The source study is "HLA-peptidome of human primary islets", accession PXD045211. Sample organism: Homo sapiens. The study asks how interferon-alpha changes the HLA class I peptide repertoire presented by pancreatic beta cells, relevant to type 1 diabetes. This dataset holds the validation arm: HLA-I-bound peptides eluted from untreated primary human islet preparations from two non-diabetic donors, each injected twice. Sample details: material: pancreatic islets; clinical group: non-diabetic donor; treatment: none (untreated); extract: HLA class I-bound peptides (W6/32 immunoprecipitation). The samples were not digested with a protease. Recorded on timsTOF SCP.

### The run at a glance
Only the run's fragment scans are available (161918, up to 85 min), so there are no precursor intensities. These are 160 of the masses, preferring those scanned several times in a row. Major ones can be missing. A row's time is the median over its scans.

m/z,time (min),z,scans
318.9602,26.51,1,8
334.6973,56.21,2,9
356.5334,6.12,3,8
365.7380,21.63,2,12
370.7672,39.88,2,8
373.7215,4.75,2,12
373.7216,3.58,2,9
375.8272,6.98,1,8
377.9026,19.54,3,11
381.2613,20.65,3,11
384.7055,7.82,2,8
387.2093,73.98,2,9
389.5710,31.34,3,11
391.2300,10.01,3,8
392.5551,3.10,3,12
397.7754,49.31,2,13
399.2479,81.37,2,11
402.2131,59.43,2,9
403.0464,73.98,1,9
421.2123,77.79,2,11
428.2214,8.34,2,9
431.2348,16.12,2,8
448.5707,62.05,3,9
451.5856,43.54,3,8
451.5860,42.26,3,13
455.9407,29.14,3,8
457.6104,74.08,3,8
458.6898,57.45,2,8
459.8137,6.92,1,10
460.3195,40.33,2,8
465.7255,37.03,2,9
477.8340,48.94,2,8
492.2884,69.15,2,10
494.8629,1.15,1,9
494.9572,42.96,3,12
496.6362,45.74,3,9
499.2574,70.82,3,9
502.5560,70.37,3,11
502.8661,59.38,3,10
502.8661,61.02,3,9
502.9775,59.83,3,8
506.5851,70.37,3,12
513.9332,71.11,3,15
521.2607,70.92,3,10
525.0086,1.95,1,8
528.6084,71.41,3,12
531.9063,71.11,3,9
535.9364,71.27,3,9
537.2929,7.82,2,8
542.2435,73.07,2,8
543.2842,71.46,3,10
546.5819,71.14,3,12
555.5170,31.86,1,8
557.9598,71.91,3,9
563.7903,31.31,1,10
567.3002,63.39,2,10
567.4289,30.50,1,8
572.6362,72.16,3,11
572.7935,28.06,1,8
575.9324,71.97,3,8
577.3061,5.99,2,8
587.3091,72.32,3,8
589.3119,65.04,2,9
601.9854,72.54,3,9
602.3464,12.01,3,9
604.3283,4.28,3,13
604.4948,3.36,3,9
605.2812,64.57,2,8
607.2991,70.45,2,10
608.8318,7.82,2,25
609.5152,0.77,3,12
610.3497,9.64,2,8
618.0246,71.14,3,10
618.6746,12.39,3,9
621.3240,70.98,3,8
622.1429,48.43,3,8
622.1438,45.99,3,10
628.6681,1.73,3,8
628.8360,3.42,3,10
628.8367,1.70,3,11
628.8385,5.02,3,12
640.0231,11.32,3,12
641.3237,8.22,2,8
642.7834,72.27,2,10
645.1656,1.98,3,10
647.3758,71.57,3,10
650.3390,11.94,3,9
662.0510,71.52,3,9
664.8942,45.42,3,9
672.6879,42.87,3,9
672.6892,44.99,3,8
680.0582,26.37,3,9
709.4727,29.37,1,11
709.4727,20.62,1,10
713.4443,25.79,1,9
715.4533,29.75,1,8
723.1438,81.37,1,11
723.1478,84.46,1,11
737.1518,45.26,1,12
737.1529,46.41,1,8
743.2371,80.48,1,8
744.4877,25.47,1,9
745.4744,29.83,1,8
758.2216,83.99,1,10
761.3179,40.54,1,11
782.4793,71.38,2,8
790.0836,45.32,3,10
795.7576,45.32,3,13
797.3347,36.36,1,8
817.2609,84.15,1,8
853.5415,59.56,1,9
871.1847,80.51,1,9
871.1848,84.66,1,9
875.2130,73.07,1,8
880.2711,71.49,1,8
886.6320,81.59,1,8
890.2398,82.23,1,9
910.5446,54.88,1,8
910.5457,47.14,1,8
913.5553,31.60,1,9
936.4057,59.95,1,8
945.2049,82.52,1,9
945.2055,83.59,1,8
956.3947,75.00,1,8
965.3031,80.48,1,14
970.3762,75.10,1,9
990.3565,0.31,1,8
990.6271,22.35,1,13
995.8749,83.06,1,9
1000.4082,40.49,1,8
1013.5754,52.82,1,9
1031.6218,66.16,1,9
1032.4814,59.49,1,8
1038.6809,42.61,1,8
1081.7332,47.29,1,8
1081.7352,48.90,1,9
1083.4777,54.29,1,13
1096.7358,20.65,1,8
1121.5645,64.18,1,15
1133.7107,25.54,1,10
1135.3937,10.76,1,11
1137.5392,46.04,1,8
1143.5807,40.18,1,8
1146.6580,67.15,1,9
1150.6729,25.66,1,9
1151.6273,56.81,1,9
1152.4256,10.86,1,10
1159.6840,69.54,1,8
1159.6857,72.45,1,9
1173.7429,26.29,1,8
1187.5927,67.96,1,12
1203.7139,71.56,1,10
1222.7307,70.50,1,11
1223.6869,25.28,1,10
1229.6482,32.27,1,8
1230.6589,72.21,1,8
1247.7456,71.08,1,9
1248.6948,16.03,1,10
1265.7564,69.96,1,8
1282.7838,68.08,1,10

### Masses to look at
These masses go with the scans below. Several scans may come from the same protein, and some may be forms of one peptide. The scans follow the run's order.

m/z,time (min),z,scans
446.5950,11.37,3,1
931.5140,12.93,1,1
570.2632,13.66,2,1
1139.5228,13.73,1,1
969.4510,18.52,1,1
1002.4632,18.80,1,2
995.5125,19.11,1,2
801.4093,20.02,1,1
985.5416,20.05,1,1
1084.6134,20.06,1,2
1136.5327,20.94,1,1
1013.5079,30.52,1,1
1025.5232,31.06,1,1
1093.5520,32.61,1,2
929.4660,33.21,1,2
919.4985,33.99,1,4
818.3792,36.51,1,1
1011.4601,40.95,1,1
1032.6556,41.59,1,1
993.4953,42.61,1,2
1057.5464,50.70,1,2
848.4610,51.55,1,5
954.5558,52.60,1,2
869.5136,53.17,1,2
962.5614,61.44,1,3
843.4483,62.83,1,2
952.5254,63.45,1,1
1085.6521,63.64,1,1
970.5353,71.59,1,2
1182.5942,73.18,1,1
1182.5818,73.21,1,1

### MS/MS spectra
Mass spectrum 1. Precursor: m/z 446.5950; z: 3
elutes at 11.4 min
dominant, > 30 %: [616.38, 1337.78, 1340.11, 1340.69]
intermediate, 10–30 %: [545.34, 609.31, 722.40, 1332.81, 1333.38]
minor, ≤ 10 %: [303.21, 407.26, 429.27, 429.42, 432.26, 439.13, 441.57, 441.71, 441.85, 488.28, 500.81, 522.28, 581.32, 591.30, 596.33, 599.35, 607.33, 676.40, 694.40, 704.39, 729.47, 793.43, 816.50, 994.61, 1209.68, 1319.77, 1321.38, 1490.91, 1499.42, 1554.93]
Peak assignments:
303.21  y2+
407.26  b3+
432.26  y3+
522.28  b4+
545.34  y4+
581.32  a5+
591.30  b5-H2O+
596.33  b10++
599.35  y5-NH3+
609.31  b5+
616.38  y5+
694.40  a6+
704.39  b6-H2O+
722.40  b6+
729.47  y6+
793.43  b7+
816.50  y7+
1337.78  parent+
Potential peptides:
1) RLHDSLAIERK, confident, 99%
From: Signal peptidase complex subunit 2 (SPCS2, Q15005)

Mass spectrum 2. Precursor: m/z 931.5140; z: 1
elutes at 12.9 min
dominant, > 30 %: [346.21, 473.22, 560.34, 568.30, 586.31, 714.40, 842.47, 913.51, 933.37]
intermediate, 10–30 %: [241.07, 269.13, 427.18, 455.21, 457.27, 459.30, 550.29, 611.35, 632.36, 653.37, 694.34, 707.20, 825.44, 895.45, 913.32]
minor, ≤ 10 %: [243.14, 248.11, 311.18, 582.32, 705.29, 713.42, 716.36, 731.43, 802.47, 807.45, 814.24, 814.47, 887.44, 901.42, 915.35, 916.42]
Peak assignments:
243.14  b2+
346.21  y3+
455.21  b4-H2O+
457.27  IETL internal
459.30  y4+
473.22  b4+
560.34  y5+
568.30  b5-H2O+
586.31  b5+
714.40  b6+
802.47  y7+
814.47  a7+
825.44  b7-NH3+
842.47  b7+
913.51  parent-H2O+
Potential peptides:
1) EIETLKQA, confident, 99%
From: CAP-Gly domain-containing linker protein 1 (CLIP1, P30622)

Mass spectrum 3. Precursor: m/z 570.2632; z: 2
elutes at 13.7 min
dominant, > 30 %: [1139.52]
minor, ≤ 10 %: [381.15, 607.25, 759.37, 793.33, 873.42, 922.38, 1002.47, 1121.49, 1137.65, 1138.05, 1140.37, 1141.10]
Peak assignments:
381.15  b3+
607.25  b5+
759.37  y6+
793.33  b6+
873.42  y7+
922.38  b7+
1002.47  y8+
1139.52  parent+
Potential peptides:
1) HENPEWEKA, fairly confident, 90%
From: Leukocyte receptor cluster member 8 (LENG8, Q96PV6)

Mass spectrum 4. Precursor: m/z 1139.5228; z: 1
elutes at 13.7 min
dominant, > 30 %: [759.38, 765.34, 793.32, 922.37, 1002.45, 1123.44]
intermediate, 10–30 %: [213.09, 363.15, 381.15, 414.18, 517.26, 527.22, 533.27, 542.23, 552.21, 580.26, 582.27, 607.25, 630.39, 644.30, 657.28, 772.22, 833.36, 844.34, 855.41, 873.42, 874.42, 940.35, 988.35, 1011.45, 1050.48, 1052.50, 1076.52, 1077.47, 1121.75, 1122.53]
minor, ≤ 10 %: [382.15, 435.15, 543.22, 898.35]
The same neutral mass as scan 3, at another charge and at about the same time. Recurring here: scan 3's b3+, b5+, b6+, b7+, y6+, y7+ and y8+.
Peak assignments:
381.15  b3+
382.15  b3+ 13C
527.22  NPEW internal
533.27  y4+
542.23  PEWE internal
607.25  b5+
644.30  y5-H2O+
759.38  y6+
765.34  a6+
793.32  b6+
855.41  y7-H2O+
873.42  y7+
922.37  b7+
1002.45  y8+
1050.48  b8+
1122.53  parent-NH3+
Potential peptides:
1) HENPEWEKA, confident, 99%
From: Leukocyte receptor cluster member 8 (LENG8, Q96PV6)

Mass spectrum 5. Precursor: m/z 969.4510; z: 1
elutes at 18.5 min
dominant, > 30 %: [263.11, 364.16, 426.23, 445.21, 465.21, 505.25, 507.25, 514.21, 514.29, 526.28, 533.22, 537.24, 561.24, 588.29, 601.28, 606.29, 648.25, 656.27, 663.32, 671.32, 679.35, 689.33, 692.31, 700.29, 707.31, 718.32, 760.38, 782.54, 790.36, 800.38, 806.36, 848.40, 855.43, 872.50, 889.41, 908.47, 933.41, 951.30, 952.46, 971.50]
Peak assignments:
263.11  y2+
364.16  y3+
465.21  y4+
505.25  b5+
588.29  b6-H2O+
606.29  b6+
689.33  b7-H2O+
718.32  y7-NH3+
Potential peptides:
1) YAAQATTPM[+15.9949], confident, 99%
From: RNA-binding protein 14 (RBM14, Q96PK6)

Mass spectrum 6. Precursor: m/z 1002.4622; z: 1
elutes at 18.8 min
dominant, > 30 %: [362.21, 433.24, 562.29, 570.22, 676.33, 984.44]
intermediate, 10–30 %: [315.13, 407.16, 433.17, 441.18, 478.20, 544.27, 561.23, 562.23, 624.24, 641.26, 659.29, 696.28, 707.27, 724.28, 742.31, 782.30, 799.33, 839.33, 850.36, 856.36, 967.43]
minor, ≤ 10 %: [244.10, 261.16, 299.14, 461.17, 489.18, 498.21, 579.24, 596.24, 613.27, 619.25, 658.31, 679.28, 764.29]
Peak assignments:
244.10  NE internal
261.16  y3+
299.14  a2+
315.13  NEA internal
362.21  y4+
407.16  YNE internal
433.24  y5+
441.18  b3+
478.20  YNEA internal
544.27  y6-H2O+
562.29  y6+
570.22  b4+
613.27  a5+
624.24  b5-NH3+
641.26  b5+
658.31  y7-H2O+
659.29  y7-NH3+
676.33  y7+
742.31  b6+
782.30  b7-NH3+
799.33  b7+
839.33  b8-NH3+
856.36  b8+
984.44  parent-H2O+
Potential peptides:
1) YYNEATGGK, confident, 99%
From: Tubulin beta chain (TUBB, P07437) (or a close relative)

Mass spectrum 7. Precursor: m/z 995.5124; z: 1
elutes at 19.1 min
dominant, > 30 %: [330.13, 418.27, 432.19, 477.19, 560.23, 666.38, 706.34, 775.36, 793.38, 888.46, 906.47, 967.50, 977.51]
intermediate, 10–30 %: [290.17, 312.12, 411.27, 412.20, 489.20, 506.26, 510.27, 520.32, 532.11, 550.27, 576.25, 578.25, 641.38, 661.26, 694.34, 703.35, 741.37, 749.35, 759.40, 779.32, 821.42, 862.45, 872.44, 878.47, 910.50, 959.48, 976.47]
Peak assignments:
290.17  y3+
330.13  b3+
418.27  y4+
477.19  b4+
506.26  EFTK internal
560.23  b5-H2O+
578.25  b5+
666.38  y6+
706.34  b6+
775.36  b7-H2O+
793.38  b7+
878.47  a8+
888.46  b8-H2O+
906.47  b8+
977.51  parent-H2O+
Potential peptides:
1) EAEFTKSIA, confident, 99%
From: Signal peptidase complex subunit 2 (SPCS2, Q15005)

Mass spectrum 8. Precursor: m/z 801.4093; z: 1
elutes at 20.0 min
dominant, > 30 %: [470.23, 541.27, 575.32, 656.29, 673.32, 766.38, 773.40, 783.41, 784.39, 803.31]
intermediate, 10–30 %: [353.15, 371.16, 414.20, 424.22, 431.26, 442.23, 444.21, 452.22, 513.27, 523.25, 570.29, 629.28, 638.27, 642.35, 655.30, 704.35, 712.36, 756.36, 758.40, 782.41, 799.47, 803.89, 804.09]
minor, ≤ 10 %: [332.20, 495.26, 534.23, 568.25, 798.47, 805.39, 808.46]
Peak assignments:
332.20  y3+
353.15  b4-H2O+
371.16  b4+
431.26  y4+
442.23  a5+
452.22  b5-H2O+
470.23  b5+
513.27  a6+
523.25  b6-H2O+
541.27  b6+
575.32  y6+
655.30  b7+
704.35  y7+
783.41  parent-H2O+
784.39  parent-NH3+
Potential peptides:
1) PEGSVANK, confident, 99%
From: Ras GTPase-activating protein-binding protein 1 (G3BP1, Q13283)

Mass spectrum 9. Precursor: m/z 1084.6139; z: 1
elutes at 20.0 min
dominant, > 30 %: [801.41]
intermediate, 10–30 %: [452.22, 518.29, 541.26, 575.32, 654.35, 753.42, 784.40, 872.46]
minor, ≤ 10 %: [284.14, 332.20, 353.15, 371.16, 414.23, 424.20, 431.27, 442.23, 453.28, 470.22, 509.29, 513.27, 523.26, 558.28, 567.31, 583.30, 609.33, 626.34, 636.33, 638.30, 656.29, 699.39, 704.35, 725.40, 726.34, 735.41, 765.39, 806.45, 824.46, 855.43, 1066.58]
Compared with scan 8, the neutral mass is about 283.20 Da heavier. Shared peaks include that scan's y3+, y4+, y6+ and y7+. Shifted by that mass: that scan's b5+ to 753.42 (b8+ here), b6+ to 824.46 (b9+ here).
Peak assignments:
332.20  y3+
371.16  PEGS internal
431.27  y4+
470.22  PEGSV internal
518.29  y5+
541.26  PEGSVA internal
558.28  y6-NH3+
567.31  b6+
575.32  y6+
626.34  a7+
636.33  b7-H2O+
654.35  b7+
704.35  y7+
735.41  b8-H2O+
753.42  b8+
784.40  y8-NH3+
801.41  y8+
806.45  b9-H2O+
824.46  b9+
855.43  y9-NH3+
872.46  y9+
1066.58  parent-H2O+
Potential peptides:
1) VLAPEGSVANK, confident, 99%
From: Ras GTPase-activating protein-binding protein 1 (G3BP1, Q13283)

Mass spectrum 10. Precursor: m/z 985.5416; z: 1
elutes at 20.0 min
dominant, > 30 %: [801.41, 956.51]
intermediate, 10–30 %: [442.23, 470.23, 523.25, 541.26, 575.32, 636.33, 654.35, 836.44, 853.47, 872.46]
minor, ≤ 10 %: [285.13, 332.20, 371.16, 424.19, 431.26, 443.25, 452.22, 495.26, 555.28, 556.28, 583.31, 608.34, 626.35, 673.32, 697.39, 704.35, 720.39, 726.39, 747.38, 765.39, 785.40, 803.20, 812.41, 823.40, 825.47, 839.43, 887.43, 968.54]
Relative to scan 9, this peptide measures about 99.07 Da lighter. Recurring here: that scan's y3+, y4+, y6+, y7+, y8+ and y9+. Shifted by that mass: that scan's b7+ to 555.28 (b6+ here), b8+ to 654.35 (b7+ here).
Peak assignments:
332.20  y3+
371.16  PEGS internal
431.26  y4+
470.23  PEGSV internal
541.26  PEGSVA internal
555.28  b6+
575.32  y6+
626.35  a7+
636.33  b7-H2O+
654.35  b7+
704.35  y7+
801.41  y8+
839.43  b9+
872.46  y9+
Potential peptides:
1) LAPEGSVANK, confident, 99%
From: Ras GTPase-activating protein-binding protein 1 (G3BP1, Q13283)

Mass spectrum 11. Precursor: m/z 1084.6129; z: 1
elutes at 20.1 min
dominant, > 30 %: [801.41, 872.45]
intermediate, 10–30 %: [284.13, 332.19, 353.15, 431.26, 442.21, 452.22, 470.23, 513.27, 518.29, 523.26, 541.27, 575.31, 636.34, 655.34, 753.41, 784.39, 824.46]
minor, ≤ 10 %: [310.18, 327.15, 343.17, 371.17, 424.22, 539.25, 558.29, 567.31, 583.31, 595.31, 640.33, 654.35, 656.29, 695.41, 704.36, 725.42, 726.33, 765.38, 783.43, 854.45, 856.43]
Same precursor as scan 9 and at about the same time. The peaks in common include scan 9's b9+, y3+, y4+, y5+, y6+, y7+, y8+ and y9+.
Peak assignments:
284.13  PEG internal
332.19  y3+
431.26  y4+
470.23  PEGSV internal
518.29  y5+
541.27  PEGSVA internal
558.29  y6-NH3+
567.31  b6+
575.31  y6+
636.34  b7-H2O+
654.35  b7+
704.36  y7+
725.42  a8+
753.41  b8+
784.39  y8-NH3+
801.41  y8+
824.46  b9+
854.45  y9-H2O+
872.45  y9+
Potential peptides:
1) VLAPEGSVANK, confident, 99%
From: Ras GTPase-activating protein-binding protein 1 (G3BP1, Q13283)

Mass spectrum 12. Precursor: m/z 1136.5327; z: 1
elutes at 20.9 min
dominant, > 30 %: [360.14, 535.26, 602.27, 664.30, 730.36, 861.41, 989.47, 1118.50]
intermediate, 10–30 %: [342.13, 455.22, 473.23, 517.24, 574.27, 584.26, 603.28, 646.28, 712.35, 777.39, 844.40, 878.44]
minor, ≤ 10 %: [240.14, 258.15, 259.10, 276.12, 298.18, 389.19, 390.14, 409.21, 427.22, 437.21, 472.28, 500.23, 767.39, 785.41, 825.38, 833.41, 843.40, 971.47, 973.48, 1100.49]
Peak assignments:
240.14  EK-H2O internal
258.15  EK internal
259.10  b2+
276.12  y2+
360.14  b3+
389.19  EKM internal
455.22  b4-H2O+
472.28  TIEK internal
473.23  b4+
517.24  y4-H2O+
535.26  y4+
574.27  a5+
584.26  b5-H2O+
602.27  b5+
603.28  b5+ 13C
646.28  y5-H2O+
664.30  y5+
712.35  b6-H2O+
730.36  b6+
777.39  y6+
833.41  a7+
843.40  b7-H2O+
861.41  b7+
878.44  y7+
971.47  b8-H2O+
989.47  b8+
1118.50  parent-H2O+
Potential peptides:
1) EETIEKMQE, confident, 99%
From: Large ribosomal subunit protein uL24 (RPL26, P61254)

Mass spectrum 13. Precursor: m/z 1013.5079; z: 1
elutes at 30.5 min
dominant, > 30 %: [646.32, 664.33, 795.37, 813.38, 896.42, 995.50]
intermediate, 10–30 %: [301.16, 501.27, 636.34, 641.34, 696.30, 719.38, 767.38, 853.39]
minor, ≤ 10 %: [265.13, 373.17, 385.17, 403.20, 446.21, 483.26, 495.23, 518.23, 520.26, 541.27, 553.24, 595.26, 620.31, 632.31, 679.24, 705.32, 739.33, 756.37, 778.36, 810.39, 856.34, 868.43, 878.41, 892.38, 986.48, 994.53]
Peak assignments:
301.16  GDK internal
373.17  b4+
483.26  b5-H2O+
495.23  y4-H2O+
501.27  b5+
636.34  a6+
641.34  y5+
646.32  b6-H2O+
664.33  b6+
739.33  y6-NH3+
756.37  y6+
767.38  a7+
795.37  b7+
813.38  y7+
868.43  a8+
878.41  b8-H2O+
896.42  b8+
995.50  parent-H2O+
Potential peptides:
1) TVGDKYMTV, confident, 99%
From: Guanylate cyclase soluble subunit beta-1 (GUCY1B1, Q02153)

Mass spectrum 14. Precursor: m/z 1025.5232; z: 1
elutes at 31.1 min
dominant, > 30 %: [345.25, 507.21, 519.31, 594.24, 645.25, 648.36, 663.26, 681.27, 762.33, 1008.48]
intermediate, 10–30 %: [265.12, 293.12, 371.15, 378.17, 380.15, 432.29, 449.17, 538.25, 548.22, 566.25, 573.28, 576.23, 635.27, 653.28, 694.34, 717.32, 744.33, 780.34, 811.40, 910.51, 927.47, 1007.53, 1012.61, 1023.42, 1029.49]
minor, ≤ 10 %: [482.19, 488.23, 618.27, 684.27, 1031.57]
Peak assignments:
265.12  YE-CO internal
293.12  YE internal
345.25  y3+
378.17  b3+
380.15  YES internal
432.29  y4+
507.21  b4+
519.31  y5+
566.25  a5+
576.23  b5-H2O+
594.24  b5+
648.36  y6+
653.28  a6+
663.26  b6-H2O+
681.27  b6+
762.33  b7-H2O+
780.34  b7+
811.40  y7+
910.51  y8+
1007.53  parent-H2O+
1008.48  parent-NH3+
Potential peptides:
1) DVYESSVKV, confident, 99%
From: Mediator of RNA polymerase II transcription subunit 17 (MED17, Q9NVC6)

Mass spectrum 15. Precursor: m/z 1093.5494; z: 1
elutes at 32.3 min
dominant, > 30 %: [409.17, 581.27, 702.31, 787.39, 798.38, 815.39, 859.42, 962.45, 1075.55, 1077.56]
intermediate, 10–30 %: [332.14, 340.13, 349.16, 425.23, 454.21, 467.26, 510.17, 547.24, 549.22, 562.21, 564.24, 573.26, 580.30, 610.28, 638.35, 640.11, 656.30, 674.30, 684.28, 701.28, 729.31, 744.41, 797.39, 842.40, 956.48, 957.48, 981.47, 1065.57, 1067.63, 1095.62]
Peak assignments:
340.13  DSH internal
674.30  a6+
684.28  b6-H2O+
702.31  b6+
744.41  y6+
787.39  a7+
797.39  b7-H2O+
798.38  b7-NH3+
815.39  b7+
842.40  y7-NH3+
859.42  y7+
956.48  y8+
962.45  b8+
1075.55  parent-H2O+
Potential peptides:
1) HPDSHQLFI, confident, 99%
From: Ras GTPase-activating protein-binding protein 1 (G3BP1, Q13283)

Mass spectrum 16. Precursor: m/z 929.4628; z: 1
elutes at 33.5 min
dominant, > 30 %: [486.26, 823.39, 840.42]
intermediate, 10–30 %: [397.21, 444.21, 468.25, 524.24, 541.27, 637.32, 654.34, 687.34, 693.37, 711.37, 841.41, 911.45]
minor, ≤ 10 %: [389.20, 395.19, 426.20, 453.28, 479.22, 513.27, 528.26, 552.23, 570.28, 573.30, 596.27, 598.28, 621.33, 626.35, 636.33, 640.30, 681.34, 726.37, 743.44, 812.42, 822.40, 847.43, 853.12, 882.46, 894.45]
Peak assignments:
389.20  y4+
397.21  PLGE internal
426.20  b4-H2O+
444.21  b4+
468.25  y5-H2O+
486.26  y5+
513.27  a5+
524.24  b5-NH3+
541.27  b5+
573.30  y6+
626.35  a6+
636.33  b6-H2O+
637.32  b6-NH3+
654.34  b6+
687.34  y7+
693.37  b7-H2O+
711.37  b7+
812.42  a8+
822.40  b8-H2O+
823.39  b8-NH3+
840.42  b8+
911.45  parent-H2O+
Potential peptides:
1) LENSPLGEA, confident, 99%
From: OCIA domain-containing protein 1 (OCIAD1, Q9NX40)

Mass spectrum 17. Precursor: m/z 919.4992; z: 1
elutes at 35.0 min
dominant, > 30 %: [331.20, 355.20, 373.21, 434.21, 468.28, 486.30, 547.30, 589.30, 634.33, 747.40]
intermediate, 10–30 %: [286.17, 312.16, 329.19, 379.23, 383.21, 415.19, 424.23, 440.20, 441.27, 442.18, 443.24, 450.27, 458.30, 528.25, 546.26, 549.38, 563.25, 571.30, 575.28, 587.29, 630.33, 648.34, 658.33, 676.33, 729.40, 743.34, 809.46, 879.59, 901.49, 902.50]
Peak assignments:
286.17  b3+
331.20  y3+
355.20  b4-H2O+
373.21  b4+
434.21  y4+
458.30  a5+
468.28  b5-H2O+
486.30  b5+
547.30  y5+
571.30  b6-H2O+
589.30  b6+
634.33  y6+
648.34  a7+
658.33  b7-H2O+
676.33  b7+
729.40  y7-H2O+
747.40  y7+
901.49  parent-H2O+
902.50  parent-NH3+
Potential peptides:
1) ATLSICSPK, confident, 99%
From: E3 ubiquitin/ISG15 ligase TRIM25 (TRIM25, Q14258)

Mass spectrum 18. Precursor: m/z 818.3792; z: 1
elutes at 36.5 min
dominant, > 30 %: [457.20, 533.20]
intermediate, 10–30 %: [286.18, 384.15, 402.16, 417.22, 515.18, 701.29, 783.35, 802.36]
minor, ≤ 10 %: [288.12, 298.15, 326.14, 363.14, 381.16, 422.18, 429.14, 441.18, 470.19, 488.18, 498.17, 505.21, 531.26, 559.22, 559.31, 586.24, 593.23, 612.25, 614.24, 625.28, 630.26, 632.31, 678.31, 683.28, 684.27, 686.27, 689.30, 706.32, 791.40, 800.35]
Peak assignments:
286.18  y3+
288.12  b3+
384.15  b4-H2O+
402.16  b4+
417.22  y4+
505.21  a5+
531.26  y5+
533.20  b5+
612.25  b6-H2O+
630.26  b6+
632.31  y6+
683.28  b7-H2O+
684.27  b7-NH3+
701.29  b7+
800.35  parent-H2O+
Potential peptides:
1) DATNMPAV, confident, 99%
From: Squalene synthase (FDFT1, P37268)

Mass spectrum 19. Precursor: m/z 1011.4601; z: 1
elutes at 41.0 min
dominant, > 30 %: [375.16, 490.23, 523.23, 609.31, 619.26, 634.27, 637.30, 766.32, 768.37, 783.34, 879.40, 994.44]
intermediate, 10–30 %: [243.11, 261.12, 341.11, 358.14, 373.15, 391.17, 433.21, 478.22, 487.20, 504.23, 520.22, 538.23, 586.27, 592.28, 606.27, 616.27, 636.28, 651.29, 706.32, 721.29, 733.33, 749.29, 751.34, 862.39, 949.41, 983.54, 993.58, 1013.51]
Peak assignments:
243.11  y2-H2O+
261.12  y2+
375.16  y3+
391.17  EFGG internal
433.21  b4+
490.23  b5+
504.23  y4-H2O+
609.31  a6+
619.26  y6-NH3+
636.28  y6+
637.30  b6+
733.33  b7-H2O+
751.34  b7+
766.32  y7-NH3+
783.34  y7+
879.40  b8+
Potential peptides:
1) VEFGGFNQN, confident, 99%
From: Lysine-specific demethylase 4A (KDM4A, O75164)

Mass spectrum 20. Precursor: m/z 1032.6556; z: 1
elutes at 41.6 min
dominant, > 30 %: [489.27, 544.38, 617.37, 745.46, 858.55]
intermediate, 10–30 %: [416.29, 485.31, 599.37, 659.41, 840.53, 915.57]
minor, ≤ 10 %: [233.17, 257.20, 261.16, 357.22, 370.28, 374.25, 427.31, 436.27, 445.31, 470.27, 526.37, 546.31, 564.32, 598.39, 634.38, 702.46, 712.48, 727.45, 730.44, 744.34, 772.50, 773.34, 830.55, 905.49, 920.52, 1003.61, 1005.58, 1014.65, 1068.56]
Peak assignments:
233.17  a2+
257.20  KK internal
261.16  b2+
357.22  LDK internal
370.28  KKI internal
374.25  b3+
416.29  y4+
427.31  KKIG internal
485.31  LDKK internal
489.27  b4+
544.38  y5+
617.37  b5+
659.41  y6+
727.45  b6-H2O+
745.46  b6+
772.50  y7+
830.55  a7+
840.53  b7-H2O+
858.55  b7+
915.57  b8+
1014.65  parent-H2O+
Potential peptides:
1) FLLDKKIGV, confident, 99%
From: T-complex protein 1 subunit beta (CCT2, P78371)

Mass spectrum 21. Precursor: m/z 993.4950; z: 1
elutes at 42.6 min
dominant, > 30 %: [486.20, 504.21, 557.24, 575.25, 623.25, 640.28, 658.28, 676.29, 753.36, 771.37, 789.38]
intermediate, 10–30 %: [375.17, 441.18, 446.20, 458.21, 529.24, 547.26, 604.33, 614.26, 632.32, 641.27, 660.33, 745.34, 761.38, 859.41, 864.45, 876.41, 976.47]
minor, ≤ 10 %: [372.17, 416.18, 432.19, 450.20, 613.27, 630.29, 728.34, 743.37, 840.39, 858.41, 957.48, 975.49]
Peak assignments:
375.17  PYN internal
446.20  PYNA internal
450.20  YNAT internal
486.20  b4-H2O+
504.21  b4+
547.26  a5+
557.24  b5-H2O+
575.25  b5+
604.33  y6+
658.28  b6-H2O+
660.33  PYNATL internal
676.29  b6+
761.38  a7+
771.37  b7-H2O+
789.38  b7+
858.41  b8-H2O+
864.45  y8+
876.41  b8+
975.49  parent-H2O+
976.47  parent-NH3+
Potential peptides:
1) EPYNATLSV, confident, 99%
From: Tubulin beta chain (TUBB, P07437) (or a close relative)

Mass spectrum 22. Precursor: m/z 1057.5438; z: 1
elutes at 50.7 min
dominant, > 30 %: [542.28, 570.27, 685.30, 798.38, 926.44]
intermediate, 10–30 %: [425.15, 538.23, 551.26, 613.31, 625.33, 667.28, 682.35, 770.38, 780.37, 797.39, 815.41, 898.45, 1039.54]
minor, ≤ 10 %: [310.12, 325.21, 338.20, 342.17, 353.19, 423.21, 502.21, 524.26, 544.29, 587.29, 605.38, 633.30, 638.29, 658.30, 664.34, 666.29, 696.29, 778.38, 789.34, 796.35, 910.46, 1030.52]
Peak assignments:
310.12  DGH internal
423.21  LDGH internal
425.15  DGHD internal
542.28  a5+
570.27  b5+
625.33  y5+
664.34  y6-H2O+
667.28  b6-H2O+
682.35  y6+
685.30  b6+
770.38  a7+
780.37  b7-H2O+
797.39  y7+
798.38  b7+
898.45  a8+
910.46  y8+
926.44  b8+
1039.54  parent-H2O+
Potential peptides:
1) FLDGHDLQL, confident, 99%
From: Myocardin-related transcription factor A (MRTFA, Q969V6)

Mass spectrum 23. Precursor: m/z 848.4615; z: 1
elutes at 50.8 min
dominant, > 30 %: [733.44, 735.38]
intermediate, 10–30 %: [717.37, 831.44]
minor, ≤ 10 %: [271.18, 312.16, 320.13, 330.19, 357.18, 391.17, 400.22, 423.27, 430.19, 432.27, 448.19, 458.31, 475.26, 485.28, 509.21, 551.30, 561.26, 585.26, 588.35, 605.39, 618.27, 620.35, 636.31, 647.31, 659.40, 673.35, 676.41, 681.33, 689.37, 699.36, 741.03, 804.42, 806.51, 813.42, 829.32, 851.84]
Peak assignments:
391.17  b4+
448.19  b5+
458.31  y4+
561.26  b6+
588.35  y5-NH3+
605.39  y5+
659.40  y6-NH3+
676.41  y6+
689.37  a7+
699.36  b7-H2O+
717.37  b7+
733.44  y7+
831.44  parent-NH3+
Potential peptides:
1) DGAFGIRI, confident, 98%
From: Xaa-Pro aminopeptidase 1 (XPNPEP1, Q9NQW7)

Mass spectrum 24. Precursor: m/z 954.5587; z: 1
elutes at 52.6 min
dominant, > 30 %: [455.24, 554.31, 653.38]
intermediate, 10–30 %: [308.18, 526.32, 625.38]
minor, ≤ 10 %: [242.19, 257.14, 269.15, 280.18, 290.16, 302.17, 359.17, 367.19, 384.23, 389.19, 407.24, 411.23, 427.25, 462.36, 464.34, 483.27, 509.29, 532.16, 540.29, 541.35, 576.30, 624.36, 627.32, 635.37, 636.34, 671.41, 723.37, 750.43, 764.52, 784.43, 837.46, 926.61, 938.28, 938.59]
Peak assignments:
280.18  a3+
302.17  y3+
308.18  b3+
427.25  a4+
455.24  b4+
483.27  HFVV internal
526.32  a5+
554.31  b5+
625.38  a6+
635.37  b6-H2O+
653.38  b6+
750.43  b7+
784.43  y7+
837.46  b8+
Potential peptides:
1) GLHFVVPSV, confident, 99%
From: Transcription initiation factor TFIID subunit 2 (TAF2, Q6P1X5)

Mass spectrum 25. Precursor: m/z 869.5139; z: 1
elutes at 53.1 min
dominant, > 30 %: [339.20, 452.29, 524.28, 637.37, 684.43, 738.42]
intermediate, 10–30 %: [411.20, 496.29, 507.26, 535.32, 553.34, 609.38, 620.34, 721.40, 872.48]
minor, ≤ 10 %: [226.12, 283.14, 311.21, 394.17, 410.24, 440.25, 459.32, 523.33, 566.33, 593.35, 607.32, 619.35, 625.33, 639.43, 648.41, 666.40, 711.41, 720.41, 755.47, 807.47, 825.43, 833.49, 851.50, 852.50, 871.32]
Peak assignments:
226.12  PQ internal
283.14  b3+
339.20  PQI internal
394.17  b4-NH3+
410.24  APQI internal
411.20  b4+
452.29  PQII internal
459.32  y4+
496.29  a5+
507.26  b5-NH3+
524.28  b5+
553.34  PQIIT internal
609.38  a6+
619.35  b6-H2O+
620.34  b6-NH3+
637.37  b6+
684.43  y6+
720.41  b7-H2O+
738.42  b7+
755.47  y7+
851.50  parent-H2O+
Potential peptides:
1) NAPQIITI, leaning, 80%
2) PQGQLLTL, doubtful, 20%
More than one sequence is compatible with the scan.
From: Ubiquitin carboxyl-terminal hydrolase 54 (USP54, Q70EL1), if the peptide is right

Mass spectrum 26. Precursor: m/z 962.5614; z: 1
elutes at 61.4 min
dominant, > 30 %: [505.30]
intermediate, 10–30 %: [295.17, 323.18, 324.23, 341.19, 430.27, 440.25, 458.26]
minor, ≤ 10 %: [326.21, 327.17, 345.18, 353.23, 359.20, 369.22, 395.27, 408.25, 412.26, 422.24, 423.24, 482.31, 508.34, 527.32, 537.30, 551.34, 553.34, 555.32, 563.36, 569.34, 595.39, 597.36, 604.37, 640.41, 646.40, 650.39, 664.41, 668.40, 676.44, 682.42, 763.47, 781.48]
Peak assignments:
295.17  y2+
324.23  PLL internal
341.19  b4-H2O+
359.20  b4+
408.25  y3+
430.27  a5+
440.25  b5-H2O+
458.26  b5+
505.30  y4+
527.32  a6+
537.30  b6-H2O+
555.32  b6+
604.37  y5+
640.41  a7+
650.39  b7-H2O+
668.40  b7+
763.47  b8-H2O+
781.48  b8+
Potential peptides:
1) AISSVPLLY, confident, 99%
From: Voltage-gated chloride channel TMC4 (TMC4, Q7Z404)

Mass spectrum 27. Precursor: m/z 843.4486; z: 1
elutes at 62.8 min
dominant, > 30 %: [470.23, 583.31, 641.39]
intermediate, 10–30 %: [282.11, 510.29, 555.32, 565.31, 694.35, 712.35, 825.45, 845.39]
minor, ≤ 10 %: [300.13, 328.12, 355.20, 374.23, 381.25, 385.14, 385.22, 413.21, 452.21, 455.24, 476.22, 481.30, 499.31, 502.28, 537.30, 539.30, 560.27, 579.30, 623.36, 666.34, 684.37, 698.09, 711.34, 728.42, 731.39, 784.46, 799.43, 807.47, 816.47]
Peak assignments:
300.13  b3+
355.20  SPLG internal
374.23  y3+
381.25  PLGL internal
413.21  b4+
452.21  b5-H2O+
470.23  b5+
510.29  PLGLE internal
555.32  a6+
565.31  b6-H2O+
583.31  b6+
623.36  y6-H2O+
641.39  y6+
684.37  a7+
694.35  b7-H2O+
712.35  b7+
728.42  y7+
825.45  parent-H2O+
Potential peptides:
1) DSPLGLEI, confident, 98%
From: Connector enhancer of kinase suppressor of ras 1 (CNKSR1, Q969H4)

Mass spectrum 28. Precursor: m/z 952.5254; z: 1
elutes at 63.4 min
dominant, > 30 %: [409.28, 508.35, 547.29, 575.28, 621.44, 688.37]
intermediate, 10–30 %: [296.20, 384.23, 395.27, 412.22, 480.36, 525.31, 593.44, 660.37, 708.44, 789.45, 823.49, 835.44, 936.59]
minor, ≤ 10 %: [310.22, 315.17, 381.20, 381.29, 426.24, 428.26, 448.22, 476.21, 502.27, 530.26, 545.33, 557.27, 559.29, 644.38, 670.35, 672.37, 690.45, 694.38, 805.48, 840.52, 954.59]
Peak assignments:
412.22  PSAGV internal
448.22  a5+
476.21  b5+
525.31  PSAGVL internal
547.29  a6+
557.27  b6-H2O+
575.28  b6+
660.37  a7+
670.35  b7-H2O+
688.37  b7+
789.45  y8+
835.44  b8+
Potential peptides:
1) YPSAGVLFV, confident, 99%
From: Epsilon-sarcoglycan (SGCE, O43556)

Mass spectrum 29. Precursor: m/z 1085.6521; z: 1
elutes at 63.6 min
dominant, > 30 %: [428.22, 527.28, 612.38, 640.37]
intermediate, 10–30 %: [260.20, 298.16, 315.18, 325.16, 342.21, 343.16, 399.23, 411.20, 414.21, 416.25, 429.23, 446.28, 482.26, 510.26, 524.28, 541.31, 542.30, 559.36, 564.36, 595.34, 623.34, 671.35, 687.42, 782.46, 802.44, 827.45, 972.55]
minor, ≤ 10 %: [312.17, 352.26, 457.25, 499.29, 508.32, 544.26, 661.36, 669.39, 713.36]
Peak assignments:
260.20  y2+
343.16  VDQ internal
399.23  b4+
446.28  y3+
499.29  a5+
510.26  b5-NH3+
527.28  b5+
559.36  y4+
612.38  a6+
623.34  b6-NH3+
640.37  b6+
687.42  y5+
802.44  y6+
Potential peptides:
1) ALVDQLWKL, confident, 99%
From: Transcription initiation factor TFIID subunit 2 (TAF2, Q6P1X5)

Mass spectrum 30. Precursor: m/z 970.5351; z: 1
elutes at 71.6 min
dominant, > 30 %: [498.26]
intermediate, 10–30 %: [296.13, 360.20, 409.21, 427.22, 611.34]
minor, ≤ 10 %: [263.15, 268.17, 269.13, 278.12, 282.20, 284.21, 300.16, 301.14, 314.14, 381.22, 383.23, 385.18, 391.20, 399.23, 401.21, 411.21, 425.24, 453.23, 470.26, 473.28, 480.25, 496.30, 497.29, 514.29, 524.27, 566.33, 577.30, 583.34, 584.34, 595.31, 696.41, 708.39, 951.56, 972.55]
Peak assignments:
263.15  y2+
314.14  b3+
360.20  y3+
383.23  PTLA internal
399.23  a4+
409.21  b4-H2O+
427.22  b4+
470.26  a5+
473.28  y4+
480.25  b5-H2O+
498.26  b5+
583.34  a6+
611.34  b6+
708.39  b7+
Potential peptides:
1) DPTLAIPMI, confident, 99%
From: G-patch domain and KOW motifs-containing protein (GPKOW, Q92917)

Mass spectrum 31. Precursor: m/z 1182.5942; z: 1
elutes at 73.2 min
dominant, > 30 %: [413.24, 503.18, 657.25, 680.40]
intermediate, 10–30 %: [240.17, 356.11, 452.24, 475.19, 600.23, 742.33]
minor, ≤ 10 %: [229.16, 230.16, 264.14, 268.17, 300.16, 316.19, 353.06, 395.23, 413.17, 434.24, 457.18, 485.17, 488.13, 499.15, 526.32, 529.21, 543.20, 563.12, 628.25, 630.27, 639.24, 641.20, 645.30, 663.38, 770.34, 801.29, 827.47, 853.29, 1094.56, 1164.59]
Peak assignments:
229.16  y2+
268.17  PGI internal
316.19  y3+
356.11  b3+
395.23  y4-H2O+
413.24  y4+
475.19  a4+
503.18  b4+
526.32  y5+
600.23  b5+
639.24  b6-H2O+
657.25  b6+
680.40  y7+
770.34  b7+
827.47  y8+
Potential peptides:
1) [-17.0265]-QDEFPGIPSPL, fairly confident, 90%
From: Hemopexin (HPX, P02790)

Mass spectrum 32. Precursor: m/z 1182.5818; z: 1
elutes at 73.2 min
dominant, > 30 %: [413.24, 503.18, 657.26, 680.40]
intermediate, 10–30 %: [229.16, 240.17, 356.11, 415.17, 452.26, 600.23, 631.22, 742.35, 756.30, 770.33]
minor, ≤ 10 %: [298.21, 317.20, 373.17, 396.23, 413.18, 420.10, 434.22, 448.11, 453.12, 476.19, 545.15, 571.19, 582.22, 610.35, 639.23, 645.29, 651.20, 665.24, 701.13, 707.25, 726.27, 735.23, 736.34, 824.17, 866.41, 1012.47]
Same precursor as scan 31 and at about the same time. Recurring here: scan 31's b3+, b4+, b5+, b6+, b7+, y2+, y4+ and y7+.
Peak assignments:
229.16  y2+
356.11  b3+
413.24  y4+
452.26  PGIPS internal
503.18  b4+
582.22  b5-H2O+
600.23  b5+
639.23  b6-H2O+
657.26  b6+
680.40  y7+
742.35  a7+
770.33  b7+
Potential peptides:
1) [-17.0265]-QDEFPGIPSPL, confident, 99%
From: Hemopexin (HPX, P02790)

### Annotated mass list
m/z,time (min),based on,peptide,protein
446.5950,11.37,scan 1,RLHDSLAIERK,SPCS2
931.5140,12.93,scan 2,EIETLKQA,CLIP1
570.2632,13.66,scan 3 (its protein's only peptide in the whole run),HENPEWEKA,LENG8 (rests on one peptide)
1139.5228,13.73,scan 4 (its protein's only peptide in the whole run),HENPEWEKA,LENG8 (rests on one peptide)
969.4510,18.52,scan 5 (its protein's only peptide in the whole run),YAAQATTPM[+15.9949],RBM14 (rests on one peptide)
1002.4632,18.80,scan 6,YYNEATGGK,TUBB (or a close relative)
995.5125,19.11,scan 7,EAEFTKSIA,SPCS2
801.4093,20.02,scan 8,PEGSVANK,G3BP1
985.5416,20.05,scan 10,LAPEGSVANK,G3BP1
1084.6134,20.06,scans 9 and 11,VLAPEGSVANK,G3BP1
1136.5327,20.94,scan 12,EETIEKMQE,RPL26
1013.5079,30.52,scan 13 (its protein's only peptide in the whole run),TVGDKYMTV,GUCY1B1 (rests on one peptide)
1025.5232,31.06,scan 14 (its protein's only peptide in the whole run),DVYESSVKV,MED17 (rests on one peptide)
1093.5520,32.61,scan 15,HPDSHQLFI,G3BP1
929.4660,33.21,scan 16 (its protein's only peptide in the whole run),LENSPLGEA,OCIAD1 (rests on one peptide)
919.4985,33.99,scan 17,ATLSICSPK,TRIM25
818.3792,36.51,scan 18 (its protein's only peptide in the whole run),DATNMPAV,FDFT1 (rests on one peptide)
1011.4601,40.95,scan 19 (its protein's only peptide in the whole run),VEFGGFNQN,KDM4A (rests on one peptide)
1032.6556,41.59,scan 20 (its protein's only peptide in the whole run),FLLDKKIGV,CCT2 (rests on one peptide)
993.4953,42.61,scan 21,EPYNATLSV,TUBB (or a close relative)
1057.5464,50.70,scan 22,FLDGHDLQL,MRTFA
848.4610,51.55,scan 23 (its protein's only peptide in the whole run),DGAFGIRI,XPNPEP1 (rests on one peptide)
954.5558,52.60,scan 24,GLHFVVPSV,TAF2
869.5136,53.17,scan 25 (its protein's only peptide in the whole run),NAPQIITI (uncertain),"USP54, if the peptide is right (rests on one peptide)"
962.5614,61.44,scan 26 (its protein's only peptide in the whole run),AISSVPLLY,TMC4 (rests on one peptide)
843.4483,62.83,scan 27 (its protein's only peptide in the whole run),DSPLGLEI,CNKSR1 (rests on one peptide)
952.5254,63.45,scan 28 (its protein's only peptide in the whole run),YPSAGVLFV,SGCE (rests on one peptide)
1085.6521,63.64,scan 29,ALVDQLWKL,TAF2
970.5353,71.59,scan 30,DPTLAIPMI,GPKOW
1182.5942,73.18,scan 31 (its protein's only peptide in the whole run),[-17.0265]-QDEFPGIPSPL,HPX (rests on one peptide)
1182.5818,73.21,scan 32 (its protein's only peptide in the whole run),[-17.0265]-QDEFPGIPSPL,HPX (rests on one peptide)

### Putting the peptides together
- Scans 1 and 7: 2 peptides of Signal peptidase complex subunit 2 (SPCS2, Q15005). These scans cover residues 186-194 and 214-224 of its 226 residues.
- Scans 6 and 21: 2 peptides of Tubulin beta chain (TUBB, P07437). These scans cover residues 50-58 and 181-189 of its 444 residues. Each could also come from a close relative.
- Scans 8, 9, 10, 11 and 15: 4 peptides of Ras GTPase-activating protein-binding protein 1 (G3BP1, Q13283). These scans cover residues 113-123 and 336-344 of its 466 residues.
- Scans 24 and 29: 2 peptides of Transcription initiation factor TFIID subunit 2 (TAF2, Q6P1X5). These scans cover residues 158-166 and 948-956 of its 1199 residues.